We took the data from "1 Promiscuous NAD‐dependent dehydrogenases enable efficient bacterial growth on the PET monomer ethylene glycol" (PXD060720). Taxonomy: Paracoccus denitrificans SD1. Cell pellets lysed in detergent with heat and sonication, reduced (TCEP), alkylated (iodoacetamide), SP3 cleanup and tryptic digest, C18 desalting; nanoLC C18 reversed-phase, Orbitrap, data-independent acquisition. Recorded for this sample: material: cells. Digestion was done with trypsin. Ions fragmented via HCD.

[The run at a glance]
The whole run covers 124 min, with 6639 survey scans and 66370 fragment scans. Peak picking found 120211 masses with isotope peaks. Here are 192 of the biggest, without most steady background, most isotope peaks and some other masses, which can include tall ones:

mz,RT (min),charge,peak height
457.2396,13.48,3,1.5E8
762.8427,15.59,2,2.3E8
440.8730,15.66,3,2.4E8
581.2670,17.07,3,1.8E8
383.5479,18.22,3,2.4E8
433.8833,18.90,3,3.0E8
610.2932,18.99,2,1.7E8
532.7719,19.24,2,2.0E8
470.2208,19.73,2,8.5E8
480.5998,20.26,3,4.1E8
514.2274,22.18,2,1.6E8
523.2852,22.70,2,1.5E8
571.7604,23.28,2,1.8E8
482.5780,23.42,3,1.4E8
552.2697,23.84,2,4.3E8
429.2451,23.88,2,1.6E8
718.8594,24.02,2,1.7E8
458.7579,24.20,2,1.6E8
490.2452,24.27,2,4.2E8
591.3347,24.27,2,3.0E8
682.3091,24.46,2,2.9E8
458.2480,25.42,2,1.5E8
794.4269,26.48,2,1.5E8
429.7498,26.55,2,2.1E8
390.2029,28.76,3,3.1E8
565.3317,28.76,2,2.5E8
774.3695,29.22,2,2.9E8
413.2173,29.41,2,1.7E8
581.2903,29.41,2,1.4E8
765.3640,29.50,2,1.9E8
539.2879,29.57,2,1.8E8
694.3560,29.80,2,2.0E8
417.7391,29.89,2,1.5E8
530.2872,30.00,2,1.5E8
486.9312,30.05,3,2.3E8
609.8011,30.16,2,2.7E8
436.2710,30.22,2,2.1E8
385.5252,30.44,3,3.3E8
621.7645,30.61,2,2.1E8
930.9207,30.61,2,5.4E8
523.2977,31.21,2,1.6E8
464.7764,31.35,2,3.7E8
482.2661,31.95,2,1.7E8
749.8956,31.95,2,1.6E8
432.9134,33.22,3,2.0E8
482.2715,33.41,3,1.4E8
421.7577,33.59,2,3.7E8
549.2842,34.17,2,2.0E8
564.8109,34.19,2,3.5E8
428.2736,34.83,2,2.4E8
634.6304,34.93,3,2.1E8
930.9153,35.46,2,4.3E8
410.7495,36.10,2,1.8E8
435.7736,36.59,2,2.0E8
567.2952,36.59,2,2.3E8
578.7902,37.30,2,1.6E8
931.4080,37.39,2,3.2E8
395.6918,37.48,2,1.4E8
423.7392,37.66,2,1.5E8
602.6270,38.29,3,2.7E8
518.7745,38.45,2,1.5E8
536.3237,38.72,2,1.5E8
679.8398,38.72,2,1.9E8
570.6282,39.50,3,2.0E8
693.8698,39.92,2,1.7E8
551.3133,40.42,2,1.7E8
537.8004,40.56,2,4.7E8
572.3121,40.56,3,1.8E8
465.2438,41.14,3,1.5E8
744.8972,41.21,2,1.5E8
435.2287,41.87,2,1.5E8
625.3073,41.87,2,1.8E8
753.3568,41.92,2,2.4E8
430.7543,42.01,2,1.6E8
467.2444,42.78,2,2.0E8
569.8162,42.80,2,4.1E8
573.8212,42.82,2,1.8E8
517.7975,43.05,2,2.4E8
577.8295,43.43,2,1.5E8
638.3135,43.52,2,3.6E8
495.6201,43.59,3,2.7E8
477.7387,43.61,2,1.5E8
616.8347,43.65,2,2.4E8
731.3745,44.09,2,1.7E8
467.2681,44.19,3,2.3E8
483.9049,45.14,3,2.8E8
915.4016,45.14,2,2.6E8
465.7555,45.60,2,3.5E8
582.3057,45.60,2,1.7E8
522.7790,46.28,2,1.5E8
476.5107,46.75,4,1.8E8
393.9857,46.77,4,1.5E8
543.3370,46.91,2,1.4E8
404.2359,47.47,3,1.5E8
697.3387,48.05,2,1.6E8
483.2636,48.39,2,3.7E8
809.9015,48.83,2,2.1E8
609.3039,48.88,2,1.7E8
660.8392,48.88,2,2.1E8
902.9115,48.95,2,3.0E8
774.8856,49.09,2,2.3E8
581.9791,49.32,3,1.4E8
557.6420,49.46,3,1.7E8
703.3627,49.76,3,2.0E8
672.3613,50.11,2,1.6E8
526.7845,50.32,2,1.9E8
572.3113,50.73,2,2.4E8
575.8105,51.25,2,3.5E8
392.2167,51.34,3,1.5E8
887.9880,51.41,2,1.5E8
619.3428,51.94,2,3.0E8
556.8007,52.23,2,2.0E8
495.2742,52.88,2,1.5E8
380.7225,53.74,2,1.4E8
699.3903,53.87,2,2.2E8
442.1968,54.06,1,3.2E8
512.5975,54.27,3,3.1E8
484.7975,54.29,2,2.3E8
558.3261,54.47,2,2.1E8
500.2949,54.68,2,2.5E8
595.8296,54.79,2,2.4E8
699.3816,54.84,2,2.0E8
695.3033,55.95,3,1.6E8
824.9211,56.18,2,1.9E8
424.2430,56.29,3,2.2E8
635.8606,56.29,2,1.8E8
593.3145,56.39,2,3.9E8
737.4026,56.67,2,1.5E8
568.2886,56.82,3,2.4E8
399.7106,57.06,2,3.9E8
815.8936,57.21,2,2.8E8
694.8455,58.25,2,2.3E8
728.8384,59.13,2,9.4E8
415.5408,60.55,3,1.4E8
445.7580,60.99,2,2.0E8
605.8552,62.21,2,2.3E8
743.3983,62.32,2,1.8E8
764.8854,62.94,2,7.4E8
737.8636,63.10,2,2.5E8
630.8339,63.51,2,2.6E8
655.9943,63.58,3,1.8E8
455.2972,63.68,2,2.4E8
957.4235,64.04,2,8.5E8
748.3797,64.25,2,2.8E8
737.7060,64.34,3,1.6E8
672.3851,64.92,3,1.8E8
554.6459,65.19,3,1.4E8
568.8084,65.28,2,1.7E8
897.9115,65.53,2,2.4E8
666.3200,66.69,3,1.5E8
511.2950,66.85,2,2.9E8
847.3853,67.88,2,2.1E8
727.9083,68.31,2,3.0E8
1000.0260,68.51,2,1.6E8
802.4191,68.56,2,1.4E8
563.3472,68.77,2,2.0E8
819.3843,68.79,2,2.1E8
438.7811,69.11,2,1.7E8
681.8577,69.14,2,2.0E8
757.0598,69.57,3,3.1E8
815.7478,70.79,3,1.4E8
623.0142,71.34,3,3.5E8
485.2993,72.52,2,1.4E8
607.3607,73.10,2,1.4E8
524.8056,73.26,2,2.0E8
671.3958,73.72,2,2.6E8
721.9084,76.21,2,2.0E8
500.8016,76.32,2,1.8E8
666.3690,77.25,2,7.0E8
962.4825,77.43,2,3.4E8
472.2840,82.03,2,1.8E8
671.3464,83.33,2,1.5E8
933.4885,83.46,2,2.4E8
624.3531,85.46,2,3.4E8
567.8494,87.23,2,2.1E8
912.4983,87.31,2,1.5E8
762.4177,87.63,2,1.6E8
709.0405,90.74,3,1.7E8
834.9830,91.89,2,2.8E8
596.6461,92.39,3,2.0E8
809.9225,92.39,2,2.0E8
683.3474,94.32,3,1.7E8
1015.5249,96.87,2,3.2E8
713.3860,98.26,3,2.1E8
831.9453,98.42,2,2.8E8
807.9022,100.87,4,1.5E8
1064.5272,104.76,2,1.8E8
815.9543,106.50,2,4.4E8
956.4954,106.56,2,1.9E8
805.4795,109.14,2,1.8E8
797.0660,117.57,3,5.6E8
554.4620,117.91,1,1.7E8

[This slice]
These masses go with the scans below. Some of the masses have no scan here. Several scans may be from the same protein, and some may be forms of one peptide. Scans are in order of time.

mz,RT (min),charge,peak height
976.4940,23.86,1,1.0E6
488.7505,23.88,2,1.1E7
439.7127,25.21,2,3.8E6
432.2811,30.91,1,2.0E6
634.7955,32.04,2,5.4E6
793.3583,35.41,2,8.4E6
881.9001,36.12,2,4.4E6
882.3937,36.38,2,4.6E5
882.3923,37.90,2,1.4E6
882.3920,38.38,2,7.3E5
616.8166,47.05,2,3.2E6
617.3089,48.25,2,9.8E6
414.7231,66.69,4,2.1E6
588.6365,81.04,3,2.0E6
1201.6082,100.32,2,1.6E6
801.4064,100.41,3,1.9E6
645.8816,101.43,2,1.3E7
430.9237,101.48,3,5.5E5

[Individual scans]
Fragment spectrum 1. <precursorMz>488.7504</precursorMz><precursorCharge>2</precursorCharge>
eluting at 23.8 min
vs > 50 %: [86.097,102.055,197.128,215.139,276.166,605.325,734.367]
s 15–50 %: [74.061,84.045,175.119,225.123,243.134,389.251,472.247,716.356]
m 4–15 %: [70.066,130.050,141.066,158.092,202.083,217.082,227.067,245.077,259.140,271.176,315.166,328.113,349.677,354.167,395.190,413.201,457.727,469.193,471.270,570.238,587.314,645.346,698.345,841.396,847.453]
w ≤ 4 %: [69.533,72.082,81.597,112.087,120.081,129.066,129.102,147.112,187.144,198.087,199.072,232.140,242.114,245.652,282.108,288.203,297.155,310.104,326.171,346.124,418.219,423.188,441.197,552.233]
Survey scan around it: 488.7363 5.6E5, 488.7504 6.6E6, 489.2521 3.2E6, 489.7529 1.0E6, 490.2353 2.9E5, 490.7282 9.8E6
Assignment: ELEDTITR (firm)
Peak identities: 74.06: immonium T, 84.05: immonium E-H2O, 86.10: immonium L/I, 102.06: a1, 112.09: immonium R-NH3, 158.09: y1-NH3, 175.12: y1, 199.07: int DT-H2O, 215.14: a2, 217.08: int DT, 225.12: b2-H2O, 227.07: int ED-H2O, 243.13: b2, 245.08: int ED, 245.65: y4^2+, 259.14: y2-NH3, 276.17: y2, 328.11: int EDT-H2O, 346.12: int EDT, 354.17: b3-H2O, 389.25: y3, 469.19: b4-H2O, 570.24: b5-H2O, 587.31: y5-H2O, 605.33: y5, 716.36: y6-H2O, 734.37: y6, 847.45: y7

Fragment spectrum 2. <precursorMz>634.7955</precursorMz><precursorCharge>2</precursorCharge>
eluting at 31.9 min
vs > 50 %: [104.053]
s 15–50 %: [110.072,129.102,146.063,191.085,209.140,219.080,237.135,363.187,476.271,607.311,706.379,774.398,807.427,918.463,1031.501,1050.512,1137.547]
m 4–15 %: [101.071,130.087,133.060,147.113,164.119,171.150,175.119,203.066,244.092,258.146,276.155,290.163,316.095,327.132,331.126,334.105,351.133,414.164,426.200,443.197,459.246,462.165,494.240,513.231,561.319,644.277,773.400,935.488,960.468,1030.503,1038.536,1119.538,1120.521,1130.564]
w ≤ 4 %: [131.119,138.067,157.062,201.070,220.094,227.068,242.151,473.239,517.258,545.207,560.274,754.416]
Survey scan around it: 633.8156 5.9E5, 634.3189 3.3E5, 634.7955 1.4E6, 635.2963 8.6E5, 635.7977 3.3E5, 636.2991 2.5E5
Assignment: MSDQTVMLSEK (firm)
Peak identities: 101.07: immonium Q, 104.05: immonium M, 129.10: y1-H2O, 130.09: y1-NH3, 147.11: y1, 191.09: a2, 201.07: b2-H2O, 203.07: int SD, 219.08: b2, 244.09: int DQ, 258.15: y2-H2O, 276.16: y2, 316.10: b3-H2O, 331.13: int SDQ, 334.11: b3, 363.19: y3, 459.25: y4-NH3, 462.17: b4, 476.27: y4, 545.21: b5-H2O, 560.27: y10-H2O^2+, 607.31: y5, 644.28: b6-H2O, 706.38: y6, 807.43: y7, 918.46: y8-NH3, 935.49: y8, 1050.51: y9, 1119.54: y10-H2O, 1120.52: y10-NH3, 1137.55: y10

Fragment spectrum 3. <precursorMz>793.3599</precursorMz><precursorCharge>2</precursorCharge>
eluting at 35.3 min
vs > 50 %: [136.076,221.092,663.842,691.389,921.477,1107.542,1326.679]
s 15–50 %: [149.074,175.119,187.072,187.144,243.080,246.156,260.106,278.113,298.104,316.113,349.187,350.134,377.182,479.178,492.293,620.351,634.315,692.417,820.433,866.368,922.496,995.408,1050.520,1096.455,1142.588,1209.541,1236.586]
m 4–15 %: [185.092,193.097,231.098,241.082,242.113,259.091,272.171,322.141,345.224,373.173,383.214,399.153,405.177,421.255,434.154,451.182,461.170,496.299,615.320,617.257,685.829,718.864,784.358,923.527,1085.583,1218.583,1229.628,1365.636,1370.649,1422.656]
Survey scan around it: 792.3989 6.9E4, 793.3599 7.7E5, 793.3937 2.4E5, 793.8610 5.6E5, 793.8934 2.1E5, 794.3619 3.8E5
Assignment: YGEEGETEAQFVAR (firm)
Peak identities: 136.08: immonium Y, 175.12: y1, 187.07: int GE, 193.10: a2, 221.09: b2, 231.10: int ET, 241.08: int EE-H2O, 246.16: y2, 259.09: int EE, 298.10: int GEE-H2O, 316.11: int GEE, 322.14: a3, 345.22: y3, 350.13: b3, 451.18: a4, 461.17: b4-H2O, 479.18: b4, 492.29: y4, 620.35: y5, 691.39: y6, 784.36: prec-H2O^2+, 820.43: y7, 921.48: y8, 1050.52: y9, 1107.54: y10, 1218.58: y11-H2O, 1236.59: y11, 1365.64: y12, 1422.66: y13
Likely also present: MQPSGYTEPVLHAR [z=2] - 260.11: b2, 383.21: y3, 496.30: y4, 692.42: y6, 1142.59: y10, 1229.63: y11, 1326.68: y12

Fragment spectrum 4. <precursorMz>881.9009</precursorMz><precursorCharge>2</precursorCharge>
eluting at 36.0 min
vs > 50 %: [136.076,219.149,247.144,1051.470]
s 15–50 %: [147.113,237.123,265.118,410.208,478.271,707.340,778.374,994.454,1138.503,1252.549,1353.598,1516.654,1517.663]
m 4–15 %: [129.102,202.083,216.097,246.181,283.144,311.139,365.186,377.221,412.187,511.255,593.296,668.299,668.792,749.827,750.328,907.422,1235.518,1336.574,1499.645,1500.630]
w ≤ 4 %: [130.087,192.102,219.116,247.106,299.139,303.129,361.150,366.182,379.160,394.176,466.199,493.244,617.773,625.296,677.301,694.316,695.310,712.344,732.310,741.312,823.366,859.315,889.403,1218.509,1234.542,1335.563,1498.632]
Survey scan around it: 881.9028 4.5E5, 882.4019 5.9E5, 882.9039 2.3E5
Assignment: VFYTNSGSEANDTMVK (firm)
Peak identities: 129.10: y1-H2O, 130.09: y1-NH3, 136.08: immonium Y, 147.11: y1, 202.08: int NS, 216.10: int TN, 219.15: a2, 237.12: int YT-CO, 246.18: y2, 247.11: int YT-H2O, 247.14: b2, 265.12: int YT, 283.14: int FY-CO, 303.13: int TNS, 311.14: int FY, 361.15: int YTN-H2O, 377.22: y3, 379.16: int YTN, 394.18: int FYT-H2O, 410.21: b3, 412.19: int FYT, 478.27: y4, 493.24: b4-H2O, 511.26: b4, 593.30: y5, 617.77: y12-H2O^2+, 625.30: b5, 668.30: y13-H2O^2+, 668.79: y13-NH3^2+, 677.30: y13^2+, 694.32: b6-H2O, 695.31: b6-NH3, 707.34: y6, 749.83: y14-H2O^2+, 750.33: y14-NH3^2+, 778.37: y7, 823.37: y15-H2O^2+, 889.40: y8-H2O, 907.42: y8, 994.45: y9, 1051.47: y10, 1138.50: y11, 1234.54: y12-H2O, 1235.52: y12-NH3, 1252.55: y12, 1336.57: y13-NH3, 1353.60: y13, 1498.63: y14-H2O, 1499.65: y14-NH3, 1516.65: y14, 1517.66: y14 13C

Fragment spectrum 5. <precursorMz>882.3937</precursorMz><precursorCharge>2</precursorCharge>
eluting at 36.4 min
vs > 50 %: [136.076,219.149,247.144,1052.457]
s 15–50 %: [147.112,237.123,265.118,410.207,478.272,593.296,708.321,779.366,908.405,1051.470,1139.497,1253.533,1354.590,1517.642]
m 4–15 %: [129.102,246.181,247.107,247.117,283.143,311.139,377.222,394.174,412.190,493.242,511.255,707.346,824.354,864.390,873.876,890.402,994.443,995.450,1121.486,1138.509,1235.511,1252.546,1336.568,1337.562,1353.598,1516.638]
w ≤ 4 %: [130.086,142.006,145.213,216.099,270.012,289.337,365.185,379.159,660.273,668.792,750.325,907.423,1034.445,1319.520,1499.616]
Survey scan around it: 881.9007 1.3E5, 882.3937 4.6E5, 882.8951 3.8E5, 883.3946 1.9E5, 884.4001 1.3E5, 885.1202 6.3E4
Compared with scan 4, the neutral mass is about 0.99 Da heavier. The peaks in common include scan 4's b2, b3, b4, y1, y2, y3, y4 and y5. Moved by the same mass: that scan's y6 to 708.32, y7 to 779.37, y8 to 908.41, y10 to 1052.46, y11 to 1139.50.
Assignment: VFYTNSGSEAN[Deamidated]DTMVK (firm)
Peak identities: 129.10: y1-H2O, 130.09: y1-NH3, 136.08: immonium Y, 147.11: y1, 216.10: int TN, 219.15: a2, 237.12: int YT-CO, 246.18: y2, 247.11: int YT-H2O, 247.14: b2, 265.12: int YT, 283.14: int FY-CO, 311.14: int FY, 377.22: y3, 379.16: int YTN, 394.17: int FYT-H2O, 410.21: b3, 412.19: int FYT, 478.27: y4, 493.24: b4-H2O, 511.26: b4, 593.30: y5, 668.79: y13-H2O^2+, 708.32: y6, 750.33: y14-H2O^2+, 779.37: y7, 873.88: prec-NH3^2+, 908.41: y8, 1034.45: y10-H2O, 1052.46: y10, 1121.49: y11-H2O, 1139.50: y11, 1235.51: y12-H2O, 1253.53: y12, 1336.57: y13-H2O, 1337.56: y13-NH3, 1354.59: y13, 1517.64: y14

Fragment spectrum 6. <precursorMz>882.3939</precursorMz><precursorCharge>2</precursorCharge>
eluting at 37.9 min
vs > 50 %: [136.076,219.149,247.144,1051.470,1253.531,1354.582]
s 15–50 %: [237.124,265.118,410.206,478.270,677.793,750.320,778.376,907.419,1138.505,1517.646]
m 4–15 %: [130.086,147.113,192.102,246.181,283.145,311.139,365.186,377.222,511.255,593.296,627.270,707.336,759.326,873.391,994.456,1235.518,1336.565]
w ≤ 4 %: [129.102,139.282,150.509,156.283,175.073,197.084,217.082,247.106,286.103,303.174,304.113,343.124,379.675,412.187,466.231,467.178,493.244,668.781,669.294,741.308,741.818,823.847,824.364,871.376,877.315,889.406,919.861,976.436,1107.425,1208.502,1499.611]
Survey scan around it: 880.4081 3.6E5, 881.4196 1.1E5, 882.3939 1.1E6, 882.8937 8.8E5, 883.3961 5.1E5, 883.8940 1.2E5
The same precursor as scan 5, but 2 min later. A modification may sit on another residue here, which would move the fragments between the two sites. Shared peaks include that scan's y1, y2, y3, y4, y5, y12, y13 and y14.
Assignment: VFYTN[Deamidated]SGSEANDTMVK (firm)
Peak identities: 129.10: y1-H2O, 130.09: y1-NH3, 136.08: immonium Y, 147.11: y1, 217.08: int TN[Deamidated], 219.15: a2, 237.12: int YT-CO, 246.18: y2, 247.11: int YT-H2O, 247.14: b2, 265.12: int YT, 283.15: int FY-CO, 286.10: int TN[Deamidated]S-H2O, 304.11: int TN[Deamidated]S, 311.14: int FY, 377.22: y3, 410.21: b3, 412.19: int FYT, 467.18: int YTN[Deamidated]S, 478.27: y4, 493.24: b4-H2O, 511.26: b4, 593.30: y5, 627.27: y12^2+, 668.78: y13-H2O^2+, 677.79: y13^2+, 707.34: y6, 750.32: y14-H2O^2+, 759.33: y14^2+, 778.38: y7, 823.85: y15-H2O^2+, 873.39: prec-H2O^2+, 889.41: y8-H2O, 907.42: y8, 976.44: y9-H2O, 994.46: y9, 1051.47: y10, 1138.51: y11, 1235.52: y12-H2O, 1253.53: y12, 1336.57: y13-H2O, 1354.58: y13, 1517.65: y14

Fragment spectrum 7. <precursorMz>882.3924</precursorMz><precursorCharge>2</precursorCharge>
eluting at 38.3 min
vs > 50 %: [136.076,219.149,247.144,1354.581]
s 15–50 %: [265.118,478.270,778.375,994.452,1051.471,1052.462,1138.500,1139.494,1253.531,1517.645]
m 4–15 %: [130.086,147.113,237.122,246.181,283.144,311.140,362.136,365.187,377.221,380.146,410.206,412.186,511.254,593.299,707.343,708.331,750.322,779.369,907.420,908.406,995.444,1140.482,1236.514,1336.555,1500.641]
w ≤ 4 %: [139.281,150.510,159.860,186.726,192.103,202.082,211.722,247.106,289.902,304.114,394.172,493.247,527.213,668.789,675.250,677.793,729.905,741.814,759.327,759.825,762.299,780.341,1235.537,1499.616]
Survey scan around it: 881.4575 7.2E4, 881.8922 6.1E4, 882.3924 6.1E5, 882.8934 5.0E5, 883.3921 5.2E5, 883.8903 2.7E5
Same precursor as scan 5, but 2 min later. A modification may sit on another residue here, which would move the fragments between the two sites. Shared peaks include scan 5's y1, y2, y3, y4, y5, y12, y13 and y14.
Assignment: VFYTN[Deamidated]SGSEANDTMVK (good) / VFYTNSGSEAN[Deamidated]DTMVK (speculative)
The doubt is over which residue is modified.
Peak identities, assuming the first: 130.09: y1-NH3, 136.08: immonium Y, 147.11: y1, 219.15: a2, 237.12: int YT-CO, 246.18: y2, 247.11: int YT-H2O, 247.14: b2, 265.12: int YT, 283.14: int FY-CO, 304.11: int TN[Deamidated]S, 311.14: int FY, 362.14: int YTN[Deamidated]-H2O, 377.22: y3, 380.15: int YTN[Deamidated], 410.21: b3, 412.19: int FYT, 478.27: y4, 493.25: b4-H2O, 511.25: b4, 527.21: int FYTN[Deamidated], 593.30: y5, 668.79: y13-H2O^2+, 677.79: y13^2+, 707.34: y6, 750.32: y14-H2O^2+, 759.33: y14^2+, 759.83: y14^2+ 13C, 778.38: y7, 907.42: y8, 994.45: y9, 1051.47: y10, 1138.50: y11, 1139.49: y11 13C, 1236.51: y12-NH3, 1253.53: y12, 1336.56: y13-H2O, 1354.58: y13, 1499.62: y14-H2O, 1517.65: y14

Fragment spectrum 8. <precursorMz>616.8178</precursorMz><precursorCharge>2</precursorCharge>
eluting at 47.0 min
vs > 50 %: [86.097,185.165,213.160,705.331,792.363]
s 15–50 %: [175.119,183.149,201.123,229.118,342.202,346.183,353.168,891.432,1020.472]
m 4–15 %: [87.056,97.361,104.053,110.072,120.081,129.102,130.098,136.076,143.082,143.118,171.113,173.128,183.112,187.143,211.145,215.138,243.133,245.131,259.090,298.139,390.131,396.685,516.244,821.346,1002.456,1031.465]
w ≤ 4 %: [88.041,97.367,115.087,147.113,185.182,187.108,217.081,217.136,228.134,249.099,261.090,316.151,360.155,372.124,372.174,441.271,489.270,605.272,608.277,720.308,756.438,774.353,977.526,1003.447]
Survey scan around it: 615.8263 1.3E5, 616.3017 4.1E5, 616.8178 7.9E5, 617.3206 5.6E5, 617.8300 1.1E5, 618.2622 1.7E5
Assignment: LVEVSPFDNGR (firm)
Peak identities: 86.10: immonium L/I, 87.06: immonium N, 88.04: immonium D, 120.08: immonium F, 175.12: y1, 185.17: a2, 187.11: int VS, 201.12: int VE-CO, 213.16: b2, 229.12: int VE, 298.14: int EVS-H2O, 316.15: int EVS, 342.20: b3, 346.18: y3, 353.17: y6^2+, 360.16: int PFD, 396.69: y7^2+, 441.27: b4, 608.28: y5, 705.33: y6, 774.35: y7-H2O, 792.36: y7, 891.43: y8, 1002.46: y9-H2O, 1003.45: y9-NH3, 1020.47: y9

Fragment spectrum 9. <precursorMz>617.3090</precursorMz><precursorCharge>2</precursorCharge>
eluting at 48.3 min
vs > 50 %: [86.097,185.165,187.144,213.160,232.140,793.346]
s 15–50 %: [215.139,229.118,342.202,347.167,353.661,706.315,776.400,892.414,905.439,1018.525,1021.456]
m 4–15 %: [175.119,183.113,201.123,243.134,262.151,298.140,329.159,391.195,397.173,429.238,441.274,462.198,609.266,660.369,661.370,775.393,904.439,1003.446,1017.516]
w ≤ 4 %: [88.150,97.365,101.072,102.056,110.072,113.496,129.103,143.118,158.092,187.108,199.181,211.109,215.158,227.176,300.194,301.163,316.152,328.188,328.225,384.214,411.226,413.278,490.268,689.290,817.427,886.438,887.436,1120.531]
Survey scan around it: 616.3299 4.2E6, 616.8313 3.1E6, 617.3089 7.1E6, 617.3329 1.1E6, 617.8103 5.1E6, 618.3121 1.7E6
Against scan 8, the neutral mass is about 0.98 Da heavier. Shared peaks include scan 8's b2, b3, b4 and y1. Moved by the same mass, divided by the ion's charge: scan 8's y3 to 347.17, y5 to 609.27, y6 to 706.32, y6^2+ to 353.66, y7 to 793.35.
Assignment: LVEVSPFDN[Deamidated]GR (firm)
Peak identities: 86.10: immonium L/I, 102.06: immonium E, 158.09: y1-NH3, 175.12: y1, 185.17: a2, 187.11: int VS, 201.12: int VE-CO, 211.11: int VE-H2O, 213.16: b2, 229.12: int VE, 232.14: y2, 298.14: int EVS-H2O, 316.15: int EVS, 328.19: int VEV, 329.16: y3-H2O, 342.20: b3, 347.17: y3, 353.66: y6^2+, 397.17: y7^2+, 413.28: a4, 441.27: b4, 462.20: y4, 609.27: y5, 689.29: y6-NH3, 706.32: y6, 793.35: y7, 892.41: y8, 1003.45: y9-H2O, 1021.46: y9, 1120.53: y10

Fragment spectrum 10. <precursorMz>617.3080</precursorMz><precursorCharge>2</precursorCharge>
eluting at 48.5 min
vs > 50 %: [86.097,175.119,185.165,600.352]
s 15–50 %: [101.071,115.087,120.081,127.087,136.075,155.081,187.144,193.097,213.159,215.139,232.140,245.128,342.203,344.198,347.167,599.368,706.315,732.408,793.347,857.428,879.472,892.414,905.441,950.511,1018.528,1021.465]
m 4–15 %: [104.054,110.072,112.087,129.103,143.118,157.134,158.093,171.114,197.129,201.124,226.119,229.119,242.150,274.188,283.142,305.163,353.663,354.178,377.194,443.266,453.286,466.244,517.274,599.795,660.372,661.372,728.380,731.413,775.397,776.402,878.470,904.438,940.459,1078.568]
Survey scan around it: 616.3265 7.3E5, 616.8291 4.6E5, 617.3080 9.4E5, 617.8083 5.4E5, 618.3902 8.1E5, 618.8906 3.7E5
The same precursor as scan 9 and at about the same time. The peaks in common include scan 9's y1, y2, y3, y6, y6^2+, y7, y8 and y9.
Assignment: LVEVSPFDN[Deamidated]GR (firm)
Peak identities: 86.10: immonium L/I, 112.09: immonium R-NH3, 120.08: immonium F, 158.09: y1-NH3, 175.12: y1, 185.17: a2, 213.16: b2, 232.14: y2, 342.20: b3, 347.17: y3, 353.66: y6^2+, 706.32: y6, 793.35: y7, 892.41: y8, 1021.47: y9

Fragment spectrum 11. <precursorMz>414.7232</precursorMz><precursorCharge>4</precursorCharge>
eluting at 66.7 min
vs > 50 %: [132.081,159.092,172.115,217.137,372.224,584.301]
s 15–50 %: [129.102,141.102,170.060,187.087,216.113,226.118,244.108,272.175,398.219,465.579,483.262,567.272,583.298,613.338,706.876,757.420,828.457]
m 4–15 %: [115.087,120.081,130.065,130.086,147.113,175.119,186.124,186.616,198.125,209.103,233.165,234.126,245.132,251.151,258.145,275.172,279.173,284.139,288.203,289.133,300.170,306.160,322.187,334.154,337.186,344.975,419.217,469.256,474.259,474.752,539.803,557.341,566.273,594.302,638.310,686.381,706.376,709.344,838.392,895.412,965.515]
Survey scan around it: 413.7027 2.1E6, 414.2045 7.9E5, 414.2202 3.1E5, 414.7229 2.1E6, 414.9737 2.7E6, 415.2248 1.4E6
Assignment: MLWFLHAAEGKPQK (firm)
Peak identities: 120.08: immonium F, 129.10: y1-H2O, 130.09: y1-NH3, 147.11: y1, 159.09: immonium W, 186.12: int GK, 186.62: y3^2+, 198.13: int PQ-CO, 209.10: int HA, 217.14: a2, 226.12: int PQ, 245.13: b2, 251.15: int LH, 258.15: y2-NH3, 272.18: int LW-CO, 275.17: y2, 279.17: y5^2+, 300.17: int LW, 306.16: int WF-CO, 322.19: int LHA, 334.15: int WF, 372.22: y3, 398.22: int FLH, 469.26: int FLHA, 474.26: y9-H2O^2+, 474.75: y9-NH3^2+, 483.26: y9^2+, 539.80: y10^2+, 557.34: y5, 584.30: int WFLH, 613.34: y11^2+, 686.38: y6, 706.38: y12^2+, 706.88: y12^2+ 13C, 757.42: y7, 828.46: y8, 965.52: y9

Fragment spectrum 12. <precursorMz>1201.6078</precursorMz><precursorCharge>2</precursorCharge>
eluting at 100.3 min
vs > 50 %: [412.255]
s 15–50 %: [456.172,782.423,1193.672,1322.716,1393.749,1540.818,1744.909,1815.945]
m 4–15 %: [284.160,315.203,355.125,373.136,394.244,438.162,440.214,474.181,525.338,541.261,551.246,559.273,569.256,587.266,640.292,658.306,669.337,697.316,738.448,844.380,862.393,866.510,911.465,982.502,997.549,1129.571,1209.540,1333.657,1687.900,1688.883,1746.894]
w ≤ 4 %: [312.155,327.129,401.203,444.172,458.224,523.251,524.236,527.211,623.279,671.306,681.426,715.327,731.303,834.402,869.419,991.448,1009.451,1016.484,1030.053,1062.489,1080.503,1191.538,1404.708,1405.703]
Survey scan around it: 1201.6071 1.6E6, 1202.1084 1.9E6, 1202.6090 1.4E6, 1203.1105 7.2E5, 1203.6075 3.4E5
Assignment: EGADTIAGFFAEPVMGAGGVIPPAK (firm)
Peak identities: 315.20: y3, 355.13: b4-H2O, 373.14: b4, 394.24: y4-H2O, 401.20: int ADTI, 412.26: y4, 456.17: b5-H2O, 474.18: b5, 525.34: y5, 559.27: a6, 569.26: b6-H2O, 587.27: b6, 640.29: b7-H2O, 658.31: b7, 681.43: y7, 697.32: b8-H2O, 715.33: b8, 738.45: y8, 834.40: a9, 844.38: b9-H2O, 862.39: b9, 866.51: y10, 991.45: b10-H2O, 997.55: y11, 1062.49: b11-H2O, 1080.50: b11, 1191.54: b12-H2O, 1193.67: y13, 1209.54: b12, 1322.72: y14, 1393.75: y15, 1540.82: y16, 1687.90: y17, 1744.91: y18, 1815.95: y19

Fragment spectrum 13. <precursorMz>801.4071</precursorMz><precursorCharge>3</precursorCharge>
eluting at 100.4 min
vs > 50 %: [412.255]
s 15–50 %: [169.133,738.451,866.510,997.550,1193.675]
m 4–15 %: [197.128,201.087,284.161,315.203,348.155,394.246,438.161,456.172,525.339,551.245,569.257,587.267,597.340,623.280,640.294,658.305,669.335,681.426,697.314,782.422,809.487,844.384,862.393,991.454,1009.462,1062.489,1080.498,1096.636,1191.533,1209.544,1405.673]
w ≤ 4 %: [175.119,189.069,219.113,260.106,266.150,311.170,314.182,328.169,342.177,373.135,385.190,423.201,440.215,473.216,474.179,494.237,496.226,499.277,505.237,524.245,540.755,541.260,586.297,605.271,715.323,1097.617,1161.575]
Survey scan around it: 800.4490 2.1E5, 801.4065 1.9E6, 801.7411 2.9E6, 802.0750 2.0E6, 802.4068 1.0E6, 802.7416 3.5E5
The same neutral mass as scan 12, in a different charge state and at about the same time. The peaks in common include scan 12's y3, y4, y5, y7, y8, y10, y11 and y13.
Assignment: EGADTIAGFFAEPVMGAGGVIPPAK (firm)
Peak identities: 169.13: int PV-CO, 189.07: int MG, 197.13: int PV, 201.09: int AE, 219.11: int FA, 260.11: int MGA, 266.15: int PPA, 315.20: y3, 328.17: int PVM, 348.16: int FAE, 373.14: b4, 385.19: int PVMG, 394.25: y4-H2O, 412.26: y4, 423.20: int AGFF, 456.17: b5-H2O, 474.18: b5, 499.28: y11^2+, 525.34: y5, 569.26: b6-H2O, 587.27: b6, 597.34: y13^2+, 640.29: b7-H2O, 658.31: b7, 681.43: y7, 697.31: b8-H2O, 715.32: b8, 738.45: y8, 809.49: y9, 844.38: b9-H2O, 862.39: b9, 866.51: y10, 991.45: b10-H2O, 997.55: y11, 1009.46: b10, 1062.49: b11-H2O, 1080.50: b11, 1191.53: b12-H2O, 1193.68: y13, 1209.54: b12, 1405.67: b14

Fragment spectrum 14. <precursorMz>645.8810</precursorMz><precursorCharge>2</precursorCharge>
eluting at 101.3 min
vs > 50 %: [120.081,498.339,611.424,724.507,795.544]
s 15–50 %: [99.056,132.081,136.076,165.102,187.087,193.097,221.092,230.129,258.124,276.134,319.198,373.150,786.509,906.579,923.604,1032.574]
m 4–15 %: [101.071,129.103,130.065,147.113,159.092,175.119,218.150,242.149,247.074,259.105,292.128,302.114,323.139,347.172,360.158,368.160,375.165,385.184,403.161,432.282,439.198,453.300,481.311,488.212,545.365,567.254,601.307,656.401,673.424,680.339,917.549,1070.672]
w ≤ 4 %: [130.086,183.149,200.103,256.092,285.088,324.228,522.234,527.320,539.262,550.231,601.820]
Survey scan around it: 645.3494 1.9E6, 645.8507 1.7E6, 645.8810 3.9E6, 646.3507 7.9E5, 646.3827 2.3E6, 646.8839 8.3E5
Assignment: GYFQAILPILR (firm)
Peak identities: 101.07: immonium Q, 120.08: immonium F, 136.08: immonium Y, 175.12: y1, 193.10: a2, 200.10: int QA, 221.09: b2, 276.13: int FQ, 324.23: int ILP, 347.17: int FQA, 368.16: b3, 439.20: int YFQ, 481.31: y4-NH3, 498.34: y4, 527.32: y9-NH3^2+, 539.26: a5, 550.23: b5-NH3, 567.25: b5, 611.42: y5, 680.34: b6, 724.51: y6, 795.54: y7, 906.58: y8-NH3, 923.60: y8, 1070.67: y9

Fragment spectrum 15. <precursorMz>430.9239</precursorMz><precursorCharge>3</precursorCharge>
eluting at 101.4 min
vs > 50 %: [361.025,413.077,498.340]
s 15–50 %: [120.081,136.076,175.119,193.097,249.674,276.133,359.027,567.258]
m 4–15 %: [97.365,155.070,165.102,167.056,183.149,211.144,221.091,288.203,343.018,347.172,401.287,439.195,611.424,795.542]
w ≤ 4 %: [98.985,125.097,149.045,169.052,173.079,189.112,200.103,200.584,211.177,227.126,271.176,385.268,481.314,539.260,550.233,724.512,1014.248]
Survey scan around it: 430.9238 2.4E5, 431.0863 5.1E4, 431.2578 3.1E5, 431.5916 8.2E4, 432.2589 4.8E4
The same neutral mass as scan 14, in a different charge state and at about the same time. Recurring here: scan 14's b2, b5, y1, y4, y5, y6 and y7.
Assignment: GYFQAILPILR (firm)
Peak identities: 120.08: immonium F, 136.08: immonium Y, 175.12: y1, 183.15: int LP-CO, 193.10: a2, 200.10: int QA, 211.14: int LP, 221.09: b2, 249.67: y4^2+, 271.18: y2-NH3, 276.13: int FQ, 288.20: y2, 347.17: int FQA, 401.29: y3, 439.20: int YFQ, 481.31: y4-NH3, 498.34: y4, 539.26: a5, 550.23: b5-NH3, 567.26: b5, 611.42: y5, 724.51: y6, 795.54: y7

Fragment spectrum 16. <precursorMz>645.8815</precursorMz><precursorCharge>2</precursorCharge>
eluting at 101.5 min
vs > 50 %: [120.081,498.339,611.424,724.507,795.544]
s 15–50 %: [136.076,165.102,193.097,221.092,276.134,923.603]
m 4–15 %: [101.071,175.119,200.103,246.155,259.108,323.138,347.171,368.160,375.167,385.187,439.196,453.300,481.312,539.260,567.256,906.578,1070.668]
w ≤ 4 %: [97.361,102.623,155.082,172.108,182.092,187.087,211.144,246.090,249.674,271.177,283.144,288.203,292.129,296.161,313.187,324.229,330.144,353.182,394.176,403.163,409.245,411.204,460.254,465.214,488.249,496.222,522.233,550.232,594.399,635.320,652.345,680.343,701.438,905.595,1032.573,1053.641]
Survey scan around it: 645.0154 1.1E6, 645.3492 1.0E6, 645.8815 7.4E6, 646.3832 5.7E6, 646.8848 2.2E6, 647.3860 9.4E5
Same precursor as scan 14 and at about the same time. Shared peaks include that scan's b6, y1, y4, y5, y6, y7, y8 and y9.
Assignment: GYFQAILPILR (firm)
Peak identities: 101.07: immonium Q, 120.08: immonium F, 136.08: immonium Y, 172.11: int QA-CO, 175.12: y1, 193.10: a2, 200.10: int QA, 211.14: int LP, 221.09: b2, 271.18: y2-NH3, 276.13: int FQ, 288.20: y2, 313.19: int QAI, 324.23: int ILP, 347.17: int FQA, 368.16: b3, 439.20: int YFQ, 460.25: int FQAI, 481.31: y4-NH3, 496.22: b4, 498.34: y4, 539.26: a5, 550.23: b5-NH3, 567.26: b5, 594.40: y5-NH3, 611.42: y5, 652.35: a6, 680.34: b6, 724.51: y6, 795.54: y7, 906.58: y8-NH3, 923.60: y8, 1053.64: y9-NH3, 1070.67: y9

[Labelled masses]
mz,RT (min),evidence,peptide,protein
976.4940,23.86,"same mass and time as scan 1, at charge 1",ELEDTITR,Aminotransferase (A1B956)
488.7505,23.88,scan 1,ELEDTITR,Aminotransferase (A1B956)
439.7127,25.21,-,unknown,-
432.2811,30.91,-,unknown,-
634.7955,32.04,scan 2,MSDQTVMLSEK,Aminotransferase (A1B956)
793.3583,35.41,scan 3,YGEEGETEAQFVAR,Aminotransferase (A1B956)
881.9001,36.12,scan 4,VFYTNSGSEANDTMVK,Aminotransferase (A1B956)
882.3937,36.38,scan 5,VFYTNSGSEAN[Deamidated]DTMVK,Aminotransferase (A1B956)
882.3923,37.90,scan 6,VFYTN[Deamidated]SGSEANDTMVK,Aminotransferase (A1B956)
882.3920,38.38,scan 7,VFYTN[Deamidated]SGSEANDTMVK (site uncertain),Aminotransferase (A1B956)
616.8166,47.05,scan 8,LVEVSPFDNGR,Aminotransferase (A1B956)
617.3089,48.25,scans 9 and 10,LVEVSPFDN[Deamidated]GR,Aminotransferase (A1B956)
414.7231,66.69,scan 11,MLWFLHAAEGKPQK,Aminotransferase (A1B956)
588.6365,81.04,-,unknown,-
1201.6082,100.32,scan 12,EGADTIAGFFAEPVMGAGGVIPPAK,Aminotransferase (A1B956)
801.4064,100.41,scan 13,EGADTIAGFFAEPVMGAGGVIPPAK,Aminotransferase (A1B956)
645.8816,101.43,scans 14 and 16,GYFQAILPILR,Aminotransferase (A1B956)
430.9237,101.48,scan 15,GYFQAILPILR,Aminotransferase (A1B956)

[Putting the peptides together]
- Scans 1, 2, 3, 4, 5, 6, 7, 8, 9, 10, 11, 12, 13, 14, 15 and 16: 8 peptides of Aminotransferase (Pden_3984, A1B956). These scans cover residues 89-140, 187-200 and 204-247 of its 453 residues.